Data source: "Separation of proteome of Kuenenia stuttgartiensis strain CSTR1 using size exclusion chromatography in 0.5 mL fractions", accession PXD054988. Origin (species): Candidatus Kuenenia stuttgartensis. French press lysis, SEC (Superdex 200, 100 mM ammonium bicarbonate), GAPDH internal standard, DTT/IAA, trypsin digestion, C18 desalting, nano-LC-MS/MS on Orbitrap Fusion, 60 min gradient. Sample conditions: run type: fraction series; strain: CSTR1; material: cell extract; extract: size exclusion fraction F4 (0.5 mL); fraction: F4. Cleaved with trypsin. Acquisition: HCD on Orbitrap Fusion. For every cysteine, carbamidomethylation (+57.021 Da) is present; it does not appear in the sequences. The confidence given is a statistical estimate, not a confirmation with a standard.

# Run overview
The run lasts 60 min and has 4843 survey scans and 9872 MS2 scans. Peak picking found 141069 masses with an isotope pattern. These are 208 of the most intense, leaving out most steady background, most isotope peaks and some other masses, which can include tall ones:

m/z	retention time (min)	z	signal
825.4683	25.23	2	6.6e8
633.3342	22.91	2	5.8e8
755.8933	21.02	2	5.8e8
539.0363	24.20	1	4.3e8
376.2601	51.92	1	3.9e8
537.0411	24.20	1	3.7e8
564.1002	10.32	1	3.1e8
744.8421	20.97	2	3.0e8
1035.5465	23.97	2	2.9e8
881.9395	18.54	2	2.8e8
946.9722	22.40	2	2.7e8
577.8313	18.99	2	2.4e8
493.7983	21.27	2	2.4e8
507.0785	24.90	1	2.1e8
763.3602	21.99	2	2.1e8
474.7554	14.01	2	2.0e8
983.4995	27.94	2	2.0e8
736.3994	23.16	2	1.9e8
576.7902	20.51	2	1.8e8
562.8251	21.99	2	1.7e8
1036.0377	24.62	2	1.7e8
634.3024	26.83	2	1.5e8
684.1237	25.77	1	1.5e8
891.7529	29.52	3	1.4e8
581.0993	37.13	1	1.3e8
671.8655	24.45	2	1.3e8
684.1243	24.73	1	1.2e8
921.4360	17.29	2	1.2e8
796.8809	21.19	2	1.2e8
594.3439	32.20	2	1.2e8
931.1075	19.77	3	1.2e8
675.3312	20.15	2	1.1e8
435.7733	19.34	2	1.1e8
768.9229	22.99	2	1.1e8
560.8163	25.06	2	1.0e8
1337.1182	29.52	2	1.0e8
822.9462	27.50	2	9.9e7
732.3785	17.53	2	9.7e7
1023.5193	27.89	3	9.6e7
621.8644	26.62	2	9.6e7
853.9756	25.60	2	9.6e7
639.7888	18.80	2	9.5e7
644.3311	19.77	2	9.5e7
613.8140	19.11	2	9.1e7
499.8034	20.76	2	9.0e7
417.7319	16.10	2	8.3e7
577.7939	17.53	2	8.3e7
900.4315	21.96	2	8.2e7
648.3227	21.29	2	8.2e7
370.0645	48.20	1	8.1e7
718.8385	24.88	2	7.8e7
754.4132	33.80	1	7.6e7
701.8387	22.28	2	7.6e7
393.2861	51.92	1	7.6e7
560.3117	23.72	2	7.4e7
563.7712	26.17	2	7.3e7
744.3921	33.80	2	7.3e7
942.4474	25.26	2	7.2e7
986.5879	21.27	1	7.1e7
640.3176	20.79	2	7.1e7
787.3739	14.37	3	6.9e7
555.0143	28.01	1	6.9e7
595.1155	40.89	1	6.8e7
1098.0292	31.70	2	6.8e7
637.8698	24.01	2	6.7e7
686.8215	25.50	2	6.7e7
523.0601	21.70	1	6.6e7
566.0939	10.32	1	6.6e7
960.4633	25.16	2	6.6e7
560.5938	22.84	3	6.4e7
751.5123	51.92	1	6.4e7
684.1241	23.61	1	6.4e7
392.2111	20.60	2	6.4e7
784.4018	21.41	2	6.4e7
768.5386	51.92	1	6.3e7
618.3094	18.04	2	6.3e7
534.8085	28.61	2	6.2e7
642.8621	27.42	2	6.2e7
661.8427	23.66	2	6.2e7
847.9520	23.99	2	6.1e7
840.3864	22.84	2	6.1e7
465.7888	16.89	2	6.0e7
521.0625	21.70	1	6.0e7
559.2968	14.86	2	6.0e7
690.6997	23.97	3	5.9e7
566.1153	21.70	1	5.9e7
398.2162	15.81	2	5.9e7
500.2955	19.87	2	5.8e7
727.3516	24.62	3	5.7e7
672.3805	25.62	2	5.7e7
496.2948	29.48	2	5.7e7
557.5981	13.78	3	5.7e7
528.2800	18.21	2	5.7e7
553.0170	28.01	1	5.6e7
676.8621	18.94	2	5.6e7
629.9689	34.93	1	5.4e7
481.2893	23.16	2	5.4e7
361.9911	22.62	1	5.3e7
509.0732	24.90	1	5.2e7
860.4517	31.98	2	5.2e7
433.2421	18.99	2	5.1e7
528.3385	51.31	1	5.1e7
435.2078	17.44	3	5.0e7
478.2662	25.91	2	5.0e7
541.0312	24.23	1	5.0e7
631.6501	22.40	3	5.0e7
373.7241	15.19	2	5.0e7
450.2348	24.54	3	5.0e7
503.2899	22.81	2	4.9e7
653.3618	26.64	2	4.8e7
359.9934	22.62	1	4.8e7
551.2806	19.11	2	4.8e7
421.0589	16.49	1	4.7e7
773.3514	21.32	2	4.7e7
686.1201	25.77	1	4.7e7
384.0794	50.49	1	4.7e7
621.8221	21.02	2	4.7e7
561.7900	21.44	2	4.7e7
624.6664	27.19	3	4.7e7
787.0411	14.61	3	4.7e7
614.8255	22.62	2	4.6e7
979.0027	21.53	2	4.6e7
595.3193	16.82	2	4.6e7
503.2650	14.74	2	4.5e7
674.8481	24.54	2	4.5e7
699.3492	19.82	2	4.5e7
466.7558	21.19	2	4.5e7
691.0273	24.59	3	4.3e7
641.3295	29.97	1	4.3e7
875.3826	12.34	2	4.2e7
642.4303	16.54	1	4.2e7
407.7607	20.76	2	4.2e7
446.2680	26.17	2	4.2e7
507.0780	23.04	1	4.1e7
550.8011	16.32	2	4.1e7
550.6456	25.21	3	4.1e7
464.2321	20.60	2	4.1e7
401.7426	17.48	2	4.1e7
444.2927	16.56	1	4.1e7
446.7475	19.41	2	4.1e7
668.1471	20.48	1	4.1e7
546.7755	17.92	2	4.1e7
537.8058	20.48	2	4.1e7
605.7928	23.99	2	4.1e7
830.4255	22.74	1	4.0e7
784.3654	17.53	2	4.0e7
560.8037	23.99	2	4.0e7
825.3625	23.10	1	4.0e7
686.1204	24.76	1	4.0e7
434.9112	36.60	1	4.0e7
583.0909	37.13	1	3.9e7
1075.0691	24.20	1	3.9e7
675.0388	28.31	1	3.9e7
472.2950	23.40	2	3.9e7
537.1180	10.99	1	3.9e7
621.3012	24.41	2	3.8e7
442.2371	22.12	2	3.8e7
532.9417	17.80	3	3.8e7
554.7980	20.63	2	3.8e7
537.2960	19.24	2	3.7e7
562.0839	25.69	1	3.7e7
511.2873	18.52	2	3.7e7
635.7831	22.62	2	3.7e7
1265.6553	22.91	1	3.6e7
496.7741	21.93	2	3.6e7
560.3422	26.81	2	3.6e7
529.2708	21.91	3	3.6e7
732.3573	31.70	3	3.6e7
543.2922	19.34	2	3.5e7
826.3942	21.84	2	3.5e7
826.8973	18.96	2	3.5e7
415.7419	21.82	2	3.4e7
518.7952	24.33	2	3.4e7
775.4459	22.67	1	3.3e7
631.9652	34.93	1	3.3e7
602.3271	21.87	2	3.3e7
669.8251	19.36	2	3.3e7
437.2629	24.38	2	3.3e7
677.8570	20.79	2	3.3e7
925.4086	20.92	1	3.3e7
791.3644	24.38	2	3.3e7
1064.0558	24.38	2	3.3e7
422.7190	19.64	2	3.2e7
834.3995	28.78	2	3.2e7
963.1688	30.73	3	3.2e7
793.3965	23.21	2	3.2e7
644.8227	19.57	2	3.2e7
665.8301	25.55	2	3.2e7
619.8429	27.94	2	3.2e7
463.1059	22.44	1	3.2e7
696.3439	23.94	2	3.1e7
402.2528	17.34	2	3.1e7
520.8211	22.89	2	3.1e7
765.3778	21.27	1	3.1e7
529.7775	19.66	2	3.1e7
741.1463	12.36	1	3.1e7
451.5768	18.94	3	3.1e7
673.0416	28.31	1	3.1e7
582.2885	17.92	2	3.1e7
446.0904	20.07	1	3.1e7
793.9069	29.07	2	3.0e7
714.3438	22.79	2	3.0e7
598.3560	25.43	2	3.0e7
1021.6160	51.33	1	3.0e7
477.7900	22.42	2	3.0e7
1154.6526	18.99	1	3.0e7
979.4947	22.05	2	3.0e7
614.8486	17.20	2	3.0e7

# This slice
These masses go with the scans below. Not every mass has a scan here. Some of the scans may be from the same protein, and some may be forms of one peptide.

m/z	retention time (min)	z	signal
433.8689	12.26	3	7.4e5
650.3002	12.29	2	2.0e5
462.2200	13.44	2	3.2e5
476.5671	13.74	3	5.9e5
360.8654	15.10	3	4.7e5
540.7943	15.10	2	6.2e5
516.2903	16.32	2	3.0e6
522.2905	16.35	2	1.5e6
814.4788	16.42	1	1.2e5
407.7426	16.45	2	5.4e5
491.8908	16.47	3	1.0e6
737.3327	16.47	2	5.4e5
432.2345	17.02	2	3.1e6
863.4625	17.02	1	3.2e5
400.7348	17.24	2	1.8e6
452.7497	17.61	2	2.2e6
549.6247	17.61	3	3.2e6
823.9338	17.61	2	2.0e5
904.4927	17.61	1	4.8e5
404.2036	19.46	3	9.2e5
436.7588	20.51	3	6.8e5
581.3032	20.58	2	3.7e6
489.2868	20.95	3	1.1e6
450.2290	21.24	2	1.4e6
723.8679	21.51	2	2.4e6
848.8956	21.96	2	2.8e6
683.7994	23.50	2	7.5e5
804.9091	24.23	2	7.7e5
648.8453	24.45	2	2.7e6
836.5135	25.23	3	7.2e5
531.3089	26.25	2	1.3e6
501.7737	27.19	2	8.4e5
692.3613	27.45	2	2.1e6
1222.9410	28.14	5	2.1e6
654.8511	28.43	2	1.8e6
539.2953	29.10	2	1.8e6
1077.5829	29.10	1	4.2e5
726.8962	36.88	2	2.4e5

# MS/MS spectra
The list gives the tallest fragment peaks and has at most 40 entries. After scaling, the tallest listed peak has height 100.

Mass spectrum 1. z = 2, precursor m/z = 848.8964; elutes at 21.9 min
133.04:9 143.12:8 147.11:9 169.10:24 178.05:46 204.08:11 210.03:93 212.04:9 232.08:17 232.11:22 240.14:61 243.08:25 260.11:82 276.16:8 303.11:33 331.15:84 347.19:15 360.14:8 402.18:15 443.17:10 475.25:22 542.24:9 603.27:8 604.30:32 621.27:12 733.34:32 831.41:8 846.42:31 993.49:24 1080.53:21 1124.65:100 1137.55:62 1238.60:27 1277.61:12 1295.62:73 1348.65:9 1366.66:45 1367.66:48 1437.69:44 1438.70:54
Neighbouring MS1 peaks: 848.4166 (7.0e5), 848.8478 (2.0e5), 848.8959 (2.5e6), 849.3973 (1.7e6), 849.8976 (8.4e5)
Fragment matches:
133.04	immonium C(cam)
147.11	y1
204.08	int. CA-CO
232.08	int. CA
232.11	a2
260.11	b2
276.16	y2
303.11	int. CAA
331.15	b3
347.19	y3
360.14	int. CAAG
402.18	b4
475.25	y4
542.24	b6-H2O
604.30	y5
733.34	y6
846.42	y7
993.49	y8
1080.53	y9
1137.55	y10
1238.60	y11
1277.61	y12-H2O
1295.62	y12
1348.65	y13-H2O
1366.66	y13
1367.66	y13 isotope
1437.69	y14
1438.70	y14 isotope
Possible peptides:
1. VCAAGTGSFLEEQAEK (prob. 0.99)
Source protein: CoA activase (kuste2937, Q1Q104, Kuenenia stuttgartiensis)

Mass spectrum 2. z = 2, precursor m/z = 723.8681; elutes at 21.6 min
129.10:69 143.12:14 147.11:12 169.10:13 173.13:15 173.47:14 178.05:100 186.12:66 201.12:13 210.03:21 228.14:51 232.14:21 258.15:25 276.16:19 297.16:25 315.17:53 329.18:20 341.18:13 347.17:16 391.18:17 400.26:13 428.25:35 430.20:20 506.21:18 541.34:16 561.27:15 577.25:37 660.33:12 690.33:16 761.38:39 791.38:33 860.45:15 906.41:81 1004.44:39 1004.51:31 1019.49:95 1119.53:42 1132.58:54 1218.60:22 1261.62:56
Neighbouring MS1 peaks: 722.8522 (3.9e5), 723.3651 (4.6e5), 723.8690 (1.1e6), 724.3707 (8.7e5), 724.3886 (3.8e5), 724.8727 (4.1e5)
Fragment matches:
129.10	y1-H2O
147.11	y1
169.10	b2-NH3
186.12	b2
258.15	y2-H2O
276.16	y2
297.16	b3-H2O
315.17	b3
391.18	y3
400.26	a4
428.25	b4
506.21	y4
541.34	b5
577.25	y5
690.33	y6
791.38	y7
906.41	y8
1019.49	y9
1132.58	y10
1261.62	y11
Possible peptides:
1. GKEILDTIADDEK (prob. 0.99)
Source protein: CoA activase (kuste2937, Q1Q104, Kuenenia stuttgartiensis)
Looks chimeric with: INVDGSVTVVDDGR/2 at m/z 723.36, with b2 228.14, y2 232.14, y3 347.17, y5 561.27, y6 660.33, y7 761.38, y8 860.45, y10 1004.51, y11 1119.53, y12 1218.60

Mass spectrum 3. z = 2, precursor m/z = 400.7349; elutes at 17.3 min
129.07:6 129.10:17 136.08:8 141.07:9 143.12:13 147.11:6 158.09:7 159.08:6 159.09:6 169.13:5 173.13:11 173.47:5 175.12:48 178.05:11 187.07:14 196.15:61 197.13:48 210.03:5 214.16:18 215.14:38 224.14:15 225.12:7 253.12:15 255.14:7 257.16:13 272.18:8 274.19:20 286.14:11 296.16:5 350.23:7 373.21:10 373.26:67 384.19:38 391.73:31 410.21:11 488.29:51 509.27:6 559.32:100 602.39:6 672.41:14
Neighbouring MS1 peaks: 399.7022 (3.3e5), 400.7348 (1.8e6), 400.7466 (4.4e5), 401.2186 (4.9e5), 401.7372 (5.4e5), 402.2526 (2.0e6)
Fragment matches:
158.09	y1-NH3
159.08	int. AD-CO
175.12	y1
187.07	int. AD
214.16	a2
224.14	b2-H2O
225.12	b2-NH3
257.16	y2-NH3
274.19	y2
286.14	int. ADV
296.16	b3-NH3
373.26	y3
391.73	precursor-H2O++
410.21	b4-H2O
488.29	y4
509.27	b5-H2O
559.32	y5
672.41	y6
Possible peptides:
1. QLADVVR (prob. 0.99)
Source protein: Chaperonin GroEL (groEL, Q1PY41, Kuenenia stuttgartiensis)

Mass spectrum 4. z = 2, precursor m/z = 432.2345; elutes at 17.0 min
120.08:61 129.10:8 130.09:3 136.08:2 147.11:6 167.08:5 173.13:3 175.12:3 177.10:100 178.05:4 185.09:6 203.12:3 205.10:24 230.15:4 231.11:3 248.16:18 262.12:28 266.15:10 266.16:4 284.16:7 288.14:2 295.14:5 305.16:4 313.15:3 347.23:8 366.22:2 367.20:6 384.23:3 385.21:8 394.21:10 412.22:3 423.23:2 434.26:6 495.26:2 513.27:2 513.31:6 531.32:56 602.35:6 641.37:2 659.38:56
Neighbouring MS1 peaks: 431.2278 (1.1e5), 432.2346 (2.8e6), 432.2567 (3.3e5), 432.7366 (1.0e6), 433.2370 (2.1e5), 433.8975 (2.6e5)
Fragment matches:
120.08	immonium F
129.10	y1-H2O
130.09	y1-NH3
147.11	y1
167.08	int. PS-H2O
177.10	a2
185.09	int. PS
205.10	b2
230.15	y2-H2O
248.16	y2
262.12	b3
266.15	int. PSV-H2O
266.16	y5++
284.16	int. PSV
313.15	int. GAPS
347.23	y3
385.21	int. PSVT
423.23	precursor-H2O++
434.26	y4
513.31	y5-H2O
531.32	y5
602.35	y6
641.37	y7-H2O
659.38	y7
Possible peptides:
1. GFGAPSVTK (prob. 0.99)
Source protein: Chaperonin GroEL (groEL, Q1PY41, Kuenenia stuttgartiensis)

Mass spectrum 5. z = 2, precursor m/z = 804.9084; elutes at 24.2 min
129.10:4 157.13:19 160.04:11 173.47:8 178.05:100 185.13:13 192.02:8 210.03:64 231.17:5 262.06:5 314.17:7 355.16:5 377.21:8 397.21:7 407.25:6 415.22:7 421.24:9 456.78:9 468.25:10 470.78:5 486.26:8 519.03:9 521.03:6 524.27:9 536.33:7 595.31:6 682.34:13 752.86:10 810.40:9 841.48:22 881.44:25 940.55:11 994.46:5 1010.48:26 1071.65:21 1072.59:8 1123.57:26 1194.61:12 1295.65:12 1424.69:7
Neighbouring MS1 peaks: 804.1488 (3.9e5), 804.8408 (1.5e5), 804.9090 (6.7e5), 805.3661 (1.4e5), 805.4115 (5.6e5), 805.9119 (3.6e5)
Fragment matches:
129.10	y1-H2O
157.13	a2
185.13	b2
314.17	b3
377.21	y3
397.21	b4-H2O
415.22	b4
468.25	b5-H2O
486.26	b5
524.27	y4
595.31	y5
682.34	y6
810.40	y7
881.44	y8
1010.48	y9
1123.57	y10
1194.61	y11
1295.65	y12
1424.69	y13
Possible peptides:
1. AIETALEAQSAFTEK (prob. 0.99)
Source protein: CoA activase (kuste2937, Q1Q104, Kuenenia stuttgartiensis)

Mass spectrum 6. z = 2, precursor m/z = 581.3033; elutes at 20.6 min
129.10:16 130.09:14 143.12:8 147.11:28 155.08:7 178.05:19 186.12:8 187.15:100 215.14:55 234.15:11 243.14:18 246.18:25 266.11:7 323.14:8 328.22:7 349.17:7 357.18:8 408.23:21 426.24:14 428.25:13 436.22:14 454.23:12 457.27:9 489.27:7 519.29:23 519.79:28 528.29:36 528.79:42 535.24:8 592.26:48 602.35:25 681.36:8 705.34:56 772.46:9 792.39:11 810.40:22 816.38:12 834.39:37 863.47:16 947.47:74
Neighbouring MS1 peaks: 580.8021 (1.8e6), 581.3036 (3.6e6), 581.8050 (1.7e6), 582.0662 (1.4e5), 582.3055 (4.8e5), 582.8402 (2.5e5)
Fragment matches:
129.10	y1-H2O
130.09	y1-NH3
147.11	y1
187.15	a2
215.14	b2
234.15	y2
243.14	int. IE
328.22	b3
349.17	y3
357.18	int. EIGG
457.27	b4
535.24	y5
592.26	y6
705.34	y7
816.38	y8-H2O
834.39	y8
947.47	y9
Possible peptides:
1. TIIEIGGEDSK (prob. 0.99)
Source protein: CoA activase (kuste2937, Q1Q104, Kuenenia stuttgartiensis)

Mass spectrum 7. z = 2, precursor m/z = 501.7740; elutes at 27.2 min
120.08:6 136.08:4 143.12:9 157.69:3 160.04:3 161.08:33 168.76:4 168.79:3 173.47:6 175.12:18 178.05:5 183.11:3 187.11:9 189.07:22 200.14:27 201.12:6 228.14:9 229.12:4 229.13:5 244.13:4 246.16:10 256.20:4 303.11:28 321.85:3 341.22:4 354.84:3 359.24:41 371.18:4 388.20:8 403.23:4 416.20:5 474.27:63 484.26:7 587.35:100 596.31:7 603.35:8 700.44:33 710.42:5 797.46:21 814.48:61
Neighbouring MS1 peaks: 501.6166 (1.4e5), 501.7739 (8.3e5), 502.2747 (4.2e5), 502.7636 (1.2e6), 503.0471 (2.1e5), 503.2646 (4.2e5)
Fragment matches:
161.08	a2
175.12	y1
189.07	b2
200.14	int. NL-CO
201.12	int. LD-CO
228.14	int. NL
229.12	int. LD
229.13	y2-NH3
246.16	y2
303.11	b3
341.22	int. NLL
359.24	y3
388.20	a4
416.20	b4
474.27	y4
587.35	y5
700.44	y6
797.46	y7-NH3
814.48	y7
Possible peptides:
1. GMNLLDIAR (prob. 0.99)
Source protein: CoA activase (kuste2937, Q1Q104, Kuenenia stuttgartiensis)

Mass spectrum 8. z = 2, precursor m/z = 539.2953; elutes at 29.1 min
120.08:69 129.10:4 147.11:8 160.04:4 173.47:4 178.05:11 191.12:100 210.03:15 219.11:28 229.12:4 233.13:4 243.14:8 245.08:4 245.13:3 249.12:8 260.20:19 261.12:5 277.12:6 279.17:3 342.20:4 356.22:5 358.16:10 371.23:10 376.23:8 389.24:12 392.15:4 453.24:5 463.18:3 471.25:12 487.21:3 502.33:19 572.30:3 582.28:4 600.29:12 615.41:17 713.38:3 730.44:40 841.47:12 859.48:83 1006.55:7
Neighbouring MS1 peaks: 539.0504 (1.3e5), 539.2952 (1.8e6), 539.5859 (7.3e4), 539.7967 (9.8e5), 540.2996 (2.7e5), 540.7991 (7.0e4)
Fragment matches:
120.08	immonium F
129.10	y1-H2O
147.11	y1
191.12	a2
219.11	b2
229.12	int. DI
243.14	int. LE
245.08	int. ED
249.12	int. FE-CO
260.20	y2
277.12	int. FE
342.20	int. DIL
356.22	int. ILE
358.16	int. EDI
371.23	y3-H2O
389.24	y3
392.15	int. FED
463.18	b4
471.25	int. EDIL
502.33	y4
615.41	y5
730.44	y6
841.47	y7-H2O
859.48	y7
1006.55	y8
Possible peptides:
1. AFEDILELK (prob. 0.99)
Source protein: CoA activase (kuste2937, Q1Q104, Kuenenia stuttgartiensis)

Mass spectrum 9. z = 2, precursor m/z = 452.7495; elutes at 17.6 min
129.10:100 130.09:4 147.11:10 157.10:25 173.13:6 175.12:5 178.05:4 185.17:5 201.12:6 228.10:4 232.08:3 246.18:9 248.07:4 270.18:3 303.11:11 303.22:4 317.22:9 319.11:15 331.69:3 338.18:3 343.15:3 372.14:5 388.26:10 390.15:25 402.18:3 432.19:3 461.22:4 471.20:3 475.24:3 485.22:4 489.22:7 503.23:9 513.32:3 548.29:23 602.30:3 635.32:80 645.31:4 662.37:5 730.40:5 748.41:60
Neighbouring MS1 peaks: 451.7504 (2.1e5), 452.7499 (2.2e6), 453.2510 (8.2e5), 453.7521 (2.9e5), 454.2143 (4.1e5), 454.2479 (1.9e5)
Fragment matches:
129.10	a2
130.09	y1-NH3
147.11	y1
157.10	b2
173.13	int. LS-CO
201.12	int. LS
232.08	int. CA
246.18	y2
248.07	int. SC
270.18	b3
303.11	int. CAA
317.22	y3
319.11	int. SCA
388.26	y4
390.15	int. SCAA
402.18	int. CAAV
432.19	int. LSCA
548.29	y5
635.32	y6
730.40	y7-H2O
748.41	y7
Possible peptides:
1. GVLSCAAVK (prob. 0.99)
Source protein: Chaperonin GroEL (groEL, Q1PY41, Kuenenia stuttgartiensis)

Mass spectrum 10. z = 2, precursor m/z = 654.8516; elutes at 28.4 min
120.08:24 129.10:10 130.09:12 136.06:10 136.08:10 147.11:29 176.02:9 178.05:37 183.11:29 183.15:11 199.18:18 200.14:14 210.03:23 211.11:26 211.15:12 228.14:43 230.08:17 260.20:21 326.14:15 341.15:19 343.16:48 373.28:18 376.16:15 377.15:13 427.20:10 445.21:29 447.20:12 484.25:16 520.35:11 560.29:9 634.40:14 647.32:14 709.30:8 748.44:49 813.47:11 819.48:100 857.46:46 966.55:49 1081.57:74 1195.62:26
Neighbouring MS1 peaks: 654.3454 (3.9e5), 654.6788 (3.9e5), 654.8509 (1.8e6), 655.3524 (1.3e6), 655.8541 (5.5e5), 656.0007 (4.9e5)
Fragment matches:
120.08	immonium F
129.10	y1-H2O
130.09	y1-NH3
147.11	y1
200.14	a2
211.11	b2-NH3
228.14	b2
230.08	int. ND
260.20	y2
326.14	b3-NH3
343.16	b3
373.28	y3
376.16	int. NNF
377.15	int. NDF
447.20	int. FANN
520.35	y4
634.40	y5
748.44	y6
819.48	y7
966.55	y8
1081.57	y9
1195.62	y10
Possible peptides:
1. LNDFANNFLIK (prob. 0.99)
Source protein: CoA activase (kuste2937, Q1Q104, Kuenenia stuttgartiensis)

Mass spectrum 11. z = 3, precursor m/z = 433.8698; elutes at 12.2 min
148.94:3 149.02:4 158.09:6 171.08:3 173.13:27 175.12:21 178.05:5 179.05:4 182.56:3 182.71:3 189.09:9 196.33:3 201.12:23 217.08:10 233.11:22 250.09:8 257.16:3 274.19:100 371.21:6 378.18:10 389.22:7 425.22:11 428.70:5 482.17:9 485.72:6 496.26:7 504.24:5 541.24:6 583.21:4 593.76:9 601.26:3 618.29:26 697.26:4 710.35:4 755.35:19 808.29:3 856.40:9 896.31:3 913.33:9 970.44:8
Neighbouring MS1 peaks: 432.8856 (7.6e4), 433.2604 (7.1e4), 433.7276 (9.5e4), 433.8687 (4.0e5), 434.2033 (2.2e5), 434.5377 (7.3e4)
Fragment matches:
158.09	y1-NH3
173.13	a2
175.12	y1
189.09	int. SE-CO
201.12	b2
217.08	int. SE
257.16	y2-NH3
274.19	y2
371.21	y3-H2O
378.18	y6++
389.22	y3
428.70	y7++
482.17	int. HNDD
485.72	y8++
504.24	y4
541.24	y9-H2O++
593.76	y10++
601.26	y5-NH3
618.29	y5
755.35	y6
856.40	y7
970.44	y8
Possible peptides:
1. LSENTHNDDVR (prob. 0.99)
Source protein: Putative membrane protein (KsCSTR_02660, Q1PY56, Kuenenia stuttgartiensis)

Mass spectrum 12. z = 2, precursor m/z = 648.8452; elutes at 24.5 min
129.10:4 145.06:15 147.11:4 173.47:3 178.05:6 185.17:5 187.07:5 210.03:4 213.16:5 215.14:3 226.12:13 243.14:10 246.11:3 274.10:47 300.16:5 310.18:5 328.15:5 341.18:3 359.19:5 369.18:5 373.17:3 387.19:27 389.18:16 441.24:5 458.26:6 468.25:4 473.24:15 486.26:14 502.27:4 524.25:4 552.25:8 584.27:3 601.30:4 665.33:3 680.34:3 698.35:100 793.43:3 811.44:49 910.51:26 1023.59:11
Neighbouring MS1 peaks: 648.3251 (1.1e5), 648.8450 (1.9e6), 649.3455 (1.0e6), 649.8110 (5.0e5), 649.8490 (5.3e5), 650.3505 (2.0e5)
Fragment matches:
129.10	y1-H2O
145.06	b2
147.11	y1
185.17	int. LV-CO
187.07	int. GE
213.16	int. LV
215.14	int. EL-CO
226.12	int. PQ
243.14	int. EL
246.11	a3
274.10	b3
300.16	int. GEL
310.18	y2
359.19	a4
369.18	b4-H2O
387.19	b4
389.18	int. PQY
458.26	a5
468.25	b5-H2O
473.24	y3
486.26	b5
502.27	int. IPQY
552.25	int. PQYY
584.27	y4-NH3
601.30	y4
698.35	y5
811.44	y6
910.51	y7
1023.59	y8
Possible peptides:
1. SGELVIPQYYK (prob. 0.99)
Source protein: CoA activase (kuste2937, Q1Q104, Kuenenia stuttgartiensis)

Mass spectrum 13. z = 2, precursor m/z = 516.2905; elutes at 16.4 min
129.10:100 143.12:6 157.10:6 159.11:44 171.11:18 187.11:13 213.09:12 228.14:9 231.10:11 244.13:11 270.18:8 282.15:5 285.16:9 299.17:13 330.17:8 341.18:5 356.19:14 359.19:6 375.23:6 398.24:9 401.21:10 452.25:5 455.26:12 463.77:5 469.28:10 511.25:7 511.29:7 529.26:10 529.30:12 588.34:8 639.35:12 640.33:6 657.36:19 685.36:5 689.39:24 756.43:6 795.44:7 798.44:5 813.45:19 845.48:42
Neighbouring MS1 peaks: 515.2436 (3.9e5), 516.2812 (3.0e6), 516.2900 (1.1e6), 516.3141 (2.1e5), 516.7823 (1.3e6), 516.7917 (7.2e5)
Fragment matches:
129.10	y1-H2O
159.11	a2
187.11	b2
244.13	b3
375.23	y3
463.77	y10-H2O++
588.34	y6
639.35	b8-H2O
657.36	b8
689.39	y7
756.43	b9
845.48	y9
Possible peptides:
1. SVGVTGGVVEK (prob. 0.99)
Source protein: CoA activase (kuste2937, Q1Q104, Kuenenia stuttgartiensis)

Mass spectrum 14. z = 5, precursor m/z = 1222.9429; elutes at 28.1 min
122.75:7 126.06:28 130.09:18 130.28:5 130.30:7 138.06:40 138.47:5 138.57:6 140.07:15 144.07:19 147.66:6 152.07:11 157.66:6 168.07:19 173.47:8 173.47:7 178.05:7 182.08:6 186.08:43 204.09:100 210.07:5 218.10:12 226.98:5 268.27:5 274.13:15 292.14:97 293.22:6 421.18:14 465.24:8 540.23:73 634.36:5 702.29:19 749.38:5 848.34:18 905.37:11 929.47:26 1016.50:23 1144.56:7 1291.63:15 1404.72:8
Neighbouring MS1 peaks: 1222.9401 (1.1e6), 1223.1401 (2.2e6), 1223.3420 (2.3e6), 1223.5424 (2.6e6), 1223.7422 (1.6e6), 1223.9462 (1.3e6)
Fragment matches: nothing assigned
Possible peptides: no reliable match

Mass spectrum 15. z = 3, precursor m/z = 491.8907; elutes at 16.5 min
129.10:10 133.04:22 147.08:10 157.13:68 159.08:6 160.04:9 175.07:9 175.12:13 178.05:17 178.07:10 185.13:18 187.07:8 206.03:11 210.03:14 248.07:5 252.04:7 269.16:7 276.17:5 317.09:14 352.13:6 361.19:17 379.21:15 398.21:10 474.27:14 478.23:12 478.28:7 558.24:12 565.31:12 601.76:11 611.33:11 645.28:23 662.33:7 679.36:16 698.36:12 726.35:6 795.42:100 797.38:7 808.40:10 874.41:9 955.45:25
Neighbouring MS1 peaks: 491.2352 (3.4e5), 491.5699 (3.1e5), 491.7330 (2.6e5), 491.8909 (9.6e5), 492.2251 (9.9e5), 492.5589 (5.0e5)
Fragment matches:
133.04	immonium C(cam)
147.08	int. SS-CO
157.13	a2
159.08	int. GE-CO
175.07	int. SS
175.12	y1
185.13	b2
187.07	int. GE
248.07	int. SC
361.19	y3
398.21	y7++
474.27	y4
478.23	y8++
558.24	y9++
601.76	y10++
611.33	y5
645.28	y11++
698.36	y6
795.42	y7
955.45	y8
Possible peptides:
1. ALSSCCPSHLGER (prob. 0.99)
Source protein: CoA activase (kuste2937, Q1Q104, Kuenenia stuttgartiensis)

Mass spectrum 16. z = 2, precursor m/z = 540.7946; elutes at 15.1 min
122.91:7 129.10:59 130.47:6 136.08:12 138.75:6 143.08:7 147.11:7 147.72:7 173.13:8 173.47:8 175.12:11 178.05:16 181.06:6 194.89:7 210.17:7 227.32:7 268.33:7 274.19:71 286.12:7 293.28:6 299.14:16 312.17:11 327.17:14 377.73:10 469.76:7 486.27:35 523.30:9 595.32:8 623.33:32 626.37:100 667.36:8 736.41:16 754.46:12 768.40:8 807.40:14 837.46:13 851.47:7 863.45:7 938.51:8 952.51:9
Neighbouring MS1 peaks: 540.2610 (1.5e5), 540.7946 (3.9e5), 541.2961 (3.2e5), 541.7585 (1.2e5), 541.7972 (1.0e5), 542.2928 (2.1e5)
Fragment matches:
143.08	b2
175.12	y1
274.19	y2
312.17	y5++
327.17	b4-H2O
469.76	y8++
486.27	y4
595.32	b6
623.33	y5
736.41	y6
807.40	b8
837.46	y7
938.51	y8
Possible peptides:
1. AATTLHPDVR (prob. 0.99)
Source protein: CoA activase (kuste2937, Q1Q104, Kuenenia stuttgartiensis)

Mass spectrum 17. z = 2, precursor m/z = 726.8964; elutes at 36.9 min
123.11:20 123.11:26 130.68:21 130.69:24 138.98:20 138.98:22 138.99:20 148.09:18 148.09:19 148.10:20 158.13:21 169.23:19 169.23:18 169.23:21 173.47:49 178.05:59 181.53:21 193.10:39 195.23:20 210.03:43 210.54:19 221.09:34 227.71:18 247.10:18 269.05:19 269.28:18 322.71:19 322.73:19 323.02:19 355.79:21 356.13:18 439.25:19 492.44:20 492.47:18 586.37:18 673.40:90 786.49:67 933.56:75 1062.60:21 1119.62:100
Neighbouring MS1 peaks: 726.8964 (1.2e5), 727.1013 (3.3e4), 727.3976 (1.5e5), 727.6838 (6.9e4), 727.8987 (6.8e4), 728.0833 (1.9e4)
Fragment matches:
193.10	a2
221.09	b2
586.37	y5
673.40	y6
786.49	y7
933.56	y8
1062.60	y9
1119.62	y10
Possible peptides:
1. GYLGEFISAIVQR (prob. 0.99)
Source protein: CoA activase (kuste2937, Q1Q104, Kuenenia stuttgartiensis)

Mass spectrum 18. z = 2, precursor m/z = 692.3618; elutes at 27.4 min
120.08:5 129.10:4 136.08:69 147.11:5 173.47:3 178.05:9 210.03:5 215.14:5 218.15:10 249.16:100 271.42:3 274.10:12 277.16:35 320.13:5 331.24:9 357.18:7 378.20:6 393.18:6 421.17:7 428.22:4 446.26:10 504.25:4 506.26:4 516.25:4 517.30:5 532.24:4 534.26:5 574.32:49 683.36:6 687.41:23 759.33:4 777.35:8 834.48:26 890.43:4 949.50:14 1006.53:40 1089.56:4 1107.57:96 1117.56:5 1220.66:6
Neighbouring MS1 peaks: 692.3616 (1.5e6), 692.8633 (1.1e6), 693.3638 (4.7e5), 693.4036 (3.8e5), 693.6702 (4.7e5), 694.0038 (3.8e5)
Fragment matches:
120.08	immonium F
129.10	y1-H2O
136.08	immonium Y
147.11	y1
215.14	int. LT
218.15	y2
249.16	a2
274.10	int. TGD
277.16	b2
320.13	int. GDF
331.24	y3
357.18	int. IGAD
378.20	b3
421.17	int. TGDF
446.26	y4
517.30	y5
532.24	b5-H2O
574.32	y6
683.36	precursor-H2O++
687.41	y7
834.48	y8
949.50	y9
1006.53	y10
1089.56	y11-H2O
1107.57	y11
1220.66	y12
Possible peptides:
1. YLTGDFIGADIAK (prob. 0.99)
Source protein: CoA activase (kuste2937, Q1Q104, Kuenenia stuttgartiensis)

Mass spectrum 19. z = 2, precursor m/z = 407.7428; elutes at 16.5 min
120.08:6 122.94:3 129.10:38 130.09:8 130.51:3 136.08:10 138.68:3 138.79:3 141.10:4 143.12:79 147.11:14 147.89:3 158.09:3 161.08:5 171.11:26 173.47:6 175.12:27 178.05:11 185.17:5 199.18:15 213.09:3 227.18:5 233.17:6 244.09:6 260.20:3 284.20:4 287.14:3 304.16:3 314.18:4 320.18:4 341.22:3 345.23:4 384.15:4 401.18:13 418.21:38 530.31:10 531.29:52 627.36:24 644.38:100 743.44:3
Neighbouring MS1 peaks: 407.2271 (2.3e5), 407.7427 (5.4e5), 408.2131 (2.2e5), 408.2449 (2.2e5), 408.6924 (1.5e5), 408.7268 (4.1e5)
Fragment matches:
143.12	a2
158.09	y1-NH3
171.11	b2
175.12	y1
199.18	int. LI-CO
227.18	int. LI
244.09	int. NE
284.20	b3
287.14	y2-NH3
304.16	y2
341.22	int. LIN
401.18	y3-NH3
418.21	y3
531.29	y4
644.38	y5
743.44	y6
Possible peptides:
1. AVLINER (prob. 0.99)
Source protein: CoA activase (kuste2937, Q1Q104, Kuenenia stuttgartiensis)

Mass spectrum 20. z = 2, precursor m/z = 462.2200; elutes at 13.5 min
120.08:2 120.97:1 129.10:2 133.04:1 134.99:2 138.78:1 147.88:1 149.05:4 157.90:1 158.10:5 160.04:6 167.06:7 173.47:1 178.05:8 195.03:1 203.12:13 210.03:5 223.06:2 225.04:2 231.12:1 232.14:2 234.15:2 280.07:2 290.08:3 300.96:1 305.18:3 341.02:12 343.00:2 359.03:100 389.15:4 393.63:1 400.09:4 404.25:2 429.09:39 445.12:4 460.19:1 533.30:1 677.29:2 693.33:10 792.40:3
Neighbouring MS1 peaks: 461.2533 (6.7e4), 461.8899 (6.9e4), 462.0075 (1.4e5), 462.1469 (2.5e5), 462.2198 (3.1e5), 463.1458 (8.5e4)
Fragment matches:
129.10	y1-H2O
133.04	immonium C(cam)
203.12	a2
231.12	b2
234.15	y2
305.18	y3
404.25	y4
533.30	y5
693.33	y6
792.40	y7
Possible peptides:
1. MVCEVASK (prob. 0.90)
Source protein: Chaperonin GroEL (groEL, Q1PY41, Kuenenia stuttgartiensis)

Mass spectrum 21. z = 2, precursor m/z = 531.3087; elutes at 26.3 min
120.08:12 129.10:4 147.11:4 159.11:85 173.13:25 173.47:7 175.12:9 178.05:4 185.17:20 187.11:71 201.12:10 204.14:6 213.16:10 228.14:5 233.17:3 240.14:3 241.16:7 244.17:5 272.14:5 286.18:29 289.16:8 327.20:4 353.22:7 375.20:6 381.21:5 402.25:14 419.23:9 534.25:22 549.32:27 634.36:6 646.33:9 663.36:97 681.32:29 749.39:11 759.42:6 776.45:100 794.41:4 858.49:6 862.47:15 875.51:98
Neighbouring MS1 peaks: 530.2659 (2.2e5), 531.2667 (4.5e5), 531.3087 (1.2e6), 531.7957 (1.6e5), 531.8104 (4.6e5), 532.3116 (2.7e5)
Fragment matches:
120.08	immonium F
159.11	a2
175.12	y1
185.17	int. VL-CO
187.11	b2
213.16	int. VL
228.14	int. LN
272.14	y2-NH3
286.18	b3
289.16	y2
327.20	int. VLN
375.20	int. LNF
402.25	y3
549.32	y4
646.33	y5-NH3
663.36	y5
759.42	y6-NH3
776.45	y6
858.49	y7-NH3
875.51	y7
Possible peptides:
1. SVVLNFINR (prob. 0.99)
Source protein: CoA activase (kuste2937, Q1Q104, Kuenenia stuttgartiensis)

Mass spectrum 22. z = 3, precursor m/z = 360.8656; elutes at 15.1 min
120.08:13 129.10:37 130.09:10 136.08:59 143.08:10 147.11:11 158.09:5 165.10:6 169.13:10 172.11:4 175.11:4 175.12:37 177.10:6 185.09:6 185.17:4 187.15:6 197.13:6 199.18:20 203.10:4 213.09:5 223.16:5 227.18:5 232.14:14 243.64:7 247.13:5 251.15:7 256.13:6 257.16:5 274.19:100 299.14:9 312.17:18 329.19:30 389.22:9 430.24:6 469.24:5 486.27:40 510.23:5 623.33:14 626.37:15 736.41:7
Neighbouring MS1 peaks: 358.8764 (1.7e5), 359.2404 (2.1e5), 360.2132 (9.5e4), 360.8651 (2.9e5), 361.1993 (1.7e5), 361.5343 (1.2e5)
The same neutral mass as scan 16, in a different charge state and at about the same time. Shared peaks include that scan's b2, y1, y2, y4, y5, y5++ and y6.
Fragment matches:
143.08	b2
158.09	y1-NH3
175.11	int. TT-CO
175.12	y1
185.09	int. PD-CO
203.10	int. TT
213.09	int. PD
223.16	int. LH-CO
243.64	y4++
251.15	int. LH
257.16	y2-NH3
274.19	y2
312.17	y5++
389.22	y3
469.24	y4-NH3
486.27	y4
623.33	y5
736.41	y6
Possible peptides:
1. AATTLHPDVR (prob. 0.99)
Source protein: CoA activase (kuste2937, Q1Q104, Kuenenia stuttgartiensis)

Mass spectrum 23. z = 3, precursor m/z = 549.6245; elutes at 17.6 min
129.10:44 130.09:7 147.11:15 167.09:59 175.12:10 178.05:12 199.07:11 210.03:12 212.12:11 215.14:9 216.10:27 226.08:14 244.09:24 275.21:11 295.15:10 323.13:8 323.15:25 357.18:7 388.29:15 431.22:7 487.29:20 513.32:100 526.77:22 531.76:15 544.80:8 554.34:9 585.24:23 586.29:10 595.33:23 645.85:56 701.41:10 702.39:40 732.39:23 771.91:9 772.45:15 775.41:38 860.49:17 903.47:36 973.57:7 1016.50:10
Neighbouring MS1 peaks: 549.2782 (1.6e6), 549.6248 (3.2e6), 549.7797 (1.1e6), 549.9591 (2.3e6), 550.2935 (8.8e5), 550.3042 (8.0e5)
Fragment matches:
129.10	y1-H2O
130.09	y1-NH3
147.11	y1
216.10	a2
226.08	b2-H2O
244.09	b2
275.21	y2
357.18	b3
388.29	y3
431.22	int. LTTD
487.29	y8++
544.80	y9++
595.33	y10++
645.85	y11++
702.39	y12++
732.39	y6
860.49	y7
973.57	y8
Possible peptides:
1. NELTTDIKNDDIKK (prob. 0.99)
Source protein: Putative membrane protein (KsCSTR_02660, Q1PY56, Kuenenia stuttgartiensis)

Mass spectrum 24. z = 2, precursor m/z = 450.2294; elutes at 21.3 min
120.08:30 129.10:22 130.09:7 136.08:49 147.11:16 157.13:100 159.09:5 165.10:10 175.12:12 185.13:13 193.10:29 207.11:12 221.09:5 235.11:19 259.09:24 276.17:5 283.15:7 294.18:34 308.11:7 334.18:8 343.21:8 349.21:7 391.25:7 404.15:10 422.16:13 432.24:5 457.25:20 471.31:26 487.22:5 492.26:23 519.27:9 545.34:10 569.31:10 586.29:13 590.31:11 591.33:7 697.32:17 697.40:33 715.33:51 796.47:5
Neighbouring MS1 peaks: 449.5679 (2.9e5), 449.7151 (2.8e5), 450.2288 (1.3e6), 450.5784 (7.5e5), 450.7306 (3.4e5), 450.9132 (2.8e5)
Fragment matches:
120.08	immonium F
129.10	y1-H2O
130.09	y1-NH3
136.08	immonium Y
147.11	y1
157.13	a2
185.13	b2
259.09	int. EE
276.17	y2-H2O
294.18	y2
404.15	int. EEY-H2O
422.16	int. EEY
457.25	y3
586.29	y4
697.32	y5-H2O
715.33	y5
Possible peptides:
1. AIEEYFK (prob. 0.99)
Source protein: CoA activase (kuste2937, Q1Q104, Kuenenia stuttgartiensis)

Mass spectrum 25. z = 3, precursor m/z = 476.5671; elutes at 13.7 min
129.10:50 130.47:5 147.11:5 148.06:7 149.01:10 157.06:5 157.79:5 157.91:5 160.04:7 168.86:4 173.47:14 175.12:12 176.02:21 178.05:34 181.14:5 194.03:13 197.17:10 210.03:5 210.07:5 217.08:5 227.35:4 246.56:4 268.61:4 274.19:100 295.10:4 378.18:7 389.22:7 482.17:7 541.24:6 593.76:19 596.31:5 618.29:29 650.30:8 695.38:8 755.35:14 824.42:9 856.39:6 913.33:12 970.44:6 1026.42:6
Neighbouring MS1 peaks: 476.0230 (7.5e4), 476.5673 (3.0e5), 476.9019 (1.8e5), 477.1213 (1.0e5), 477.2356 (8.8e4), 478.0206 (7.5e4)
Against scan 11, this peptide measures about 128.09 Da heavier. The peaks in common include scan 11's y2, y3, y5, y6, y6++, y7, y8 and y10++.
Fragment matches:
175.12	y1
217.08	int. SE
274.19	y2
378.18	y6++
389.22	y3
482.17	int. HNDD
541.24	y9-H2O++
593.76	y10++
618.29	y5
650.30	y11++
755.35	y6
856.39	y7
970.44	y8
Possible peptides:
1. KLSENTHNDDVR (prob. 0.99)
Source protein: Putative membrane protein (KsCSTR_02660, Q1PY56, Kuenenia stuttgartiensis)

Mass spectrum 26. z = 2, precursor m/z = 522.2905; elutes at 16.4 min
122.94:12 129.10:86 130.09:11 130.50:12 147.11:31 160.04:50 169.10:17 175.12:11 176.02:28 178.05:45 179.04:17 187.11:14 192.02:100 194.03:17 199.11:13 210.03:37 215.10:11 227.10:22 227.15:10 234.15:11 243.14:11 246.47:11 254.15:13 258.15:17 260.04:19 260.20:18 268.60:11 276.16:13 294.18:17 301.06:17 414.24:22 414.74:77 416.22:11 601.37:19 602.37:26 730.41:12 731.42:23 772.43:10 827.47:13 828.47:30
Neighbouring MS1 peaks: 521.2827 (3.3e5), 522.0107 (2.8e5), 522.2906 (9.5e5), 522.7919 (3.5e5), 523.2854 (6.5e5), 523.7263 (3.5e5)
Fragment matches: nothing assigned
Possible peptides: unknown

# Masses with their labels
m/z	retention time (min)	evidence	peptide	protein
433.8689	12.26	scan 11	LSENTHNDDVR	Putative membrane protein (Q1PY56)
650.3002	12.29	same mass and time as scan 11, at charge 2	LSENTHNDDVR	Putative membrane protein (Q1PY56)
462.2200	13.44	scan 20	MVCEVASK	groEL
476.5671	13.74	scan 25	KLSENTHNDDVR	Putative membrane protein (Q1PY56)
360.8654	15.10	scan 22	AATTLHPDVR	CoA activase (Q1Q104)
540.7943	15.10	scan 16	AATTLHPDVR	CoA activase (Q1Q104)
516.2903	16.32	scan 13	SVGVTGGVVEK	CoA activase (Q1Q104)
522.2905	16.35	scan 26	not assigned	-
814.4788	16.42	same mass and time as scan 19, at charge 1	AVLINER	CoA activase (Q1Q104)
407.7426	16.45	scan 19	AVLINER	CoA activase (Q1Q104)
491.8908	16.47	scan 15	ALSSCCPSHLGER	CoA activase (Q1Q104)
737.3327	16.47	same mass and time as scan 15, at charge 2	ALSSCCPSHLGER	CoA activase (Q1Q104)
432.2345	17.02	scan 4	GFGAPSVTK	groEL
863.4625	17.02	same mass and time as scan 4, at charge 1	GFGAPSVTK	groEL
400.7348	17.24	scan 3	QLADVVR	groEL
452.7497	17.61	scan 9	GVLSCAAVK	groEL
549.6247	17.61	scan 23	NELTTDIKNDDIKK	Putative membrane protein (Q1PY56)
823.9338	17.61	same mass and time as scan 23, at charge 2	NELTTDIKNDDIKK	Putative membrane protein (Q1PY56)
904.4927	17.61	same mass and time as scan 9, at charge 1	GVLSCAAVK	groEL
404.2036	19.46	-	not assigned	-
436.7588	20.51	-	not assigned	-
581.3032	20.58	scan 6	TIIEIGGEDSK	CoA activase (Q1Q104)
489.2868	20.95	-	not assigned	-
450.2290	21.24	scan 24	AIEEYFK	CoA activase (Q1Q104)
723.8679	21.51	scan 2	GKEILDTIADDEK	CoA activase (Q1Q104)
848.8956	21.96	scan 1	VCAAGTGSFLEEQAEK	CoA activase (Q1Q104)
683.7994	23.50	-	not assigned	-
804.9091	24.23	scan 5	AIETALEAQSAFTEK	CoA activase (Q1Q104)
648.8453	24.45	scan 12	SGELVIPQYYK	CoA activase (Q1Q104)
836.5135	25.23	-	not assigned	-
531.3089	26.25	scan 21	SVVLNFINR	CoA activase (Q1Q104)
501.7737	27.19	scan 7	GMNLLDIAR	CoA activase (Q1Q104)
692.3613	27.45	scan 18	YLTGDFIGADIAK	CoA activase (Q1Q104)
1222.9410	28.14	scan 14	not assigned	-
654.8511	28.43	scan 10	LNDFANNFLIK	CoA activase (Q1Q104)
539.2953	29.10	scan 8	AFEDILELK	CoA activase (Q1Q104)
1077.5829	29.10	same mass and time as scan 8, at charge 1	AFEDILELK	CoA activase (Q1Q104)
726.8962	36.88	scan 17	GYLGEFISAIVQR	CoA activase (Q1Q104)

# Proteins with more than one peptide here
- Scans 1, 2, 5, 6, 7, 8, 10, 12, 13, 15, 16, 17, 18, 19, 21, 22 and 24: 16 peptides of CoA activase (kuste2937, Q1Q104, Kuenenia stuttgartiensis). These scans cover residues 26-32, 98-118, 244-263, 288-294, 394-406, 452-467, 480-492, 521-529, 817-842, 847-859, 1187-1195, 1225-1235 and 1272-1284 of its 1431 residues.
- Scans 3, 4, 9 and 20: 4 peptides of Chaperonin GroEL (groEL, Q1PY41, Kuenenia stuttgartiensis). These scans cover residues 22-28, 43-51, 73-80 and 269-277 of its 539 residues.
- Scans 11, 23 and 25: 3 peptides of Putative membrane protein (KsCSTR_02660, Q1PY56, Kuenenia stuttgartiensis). These scans cover residues 371-395 of its 401 residues.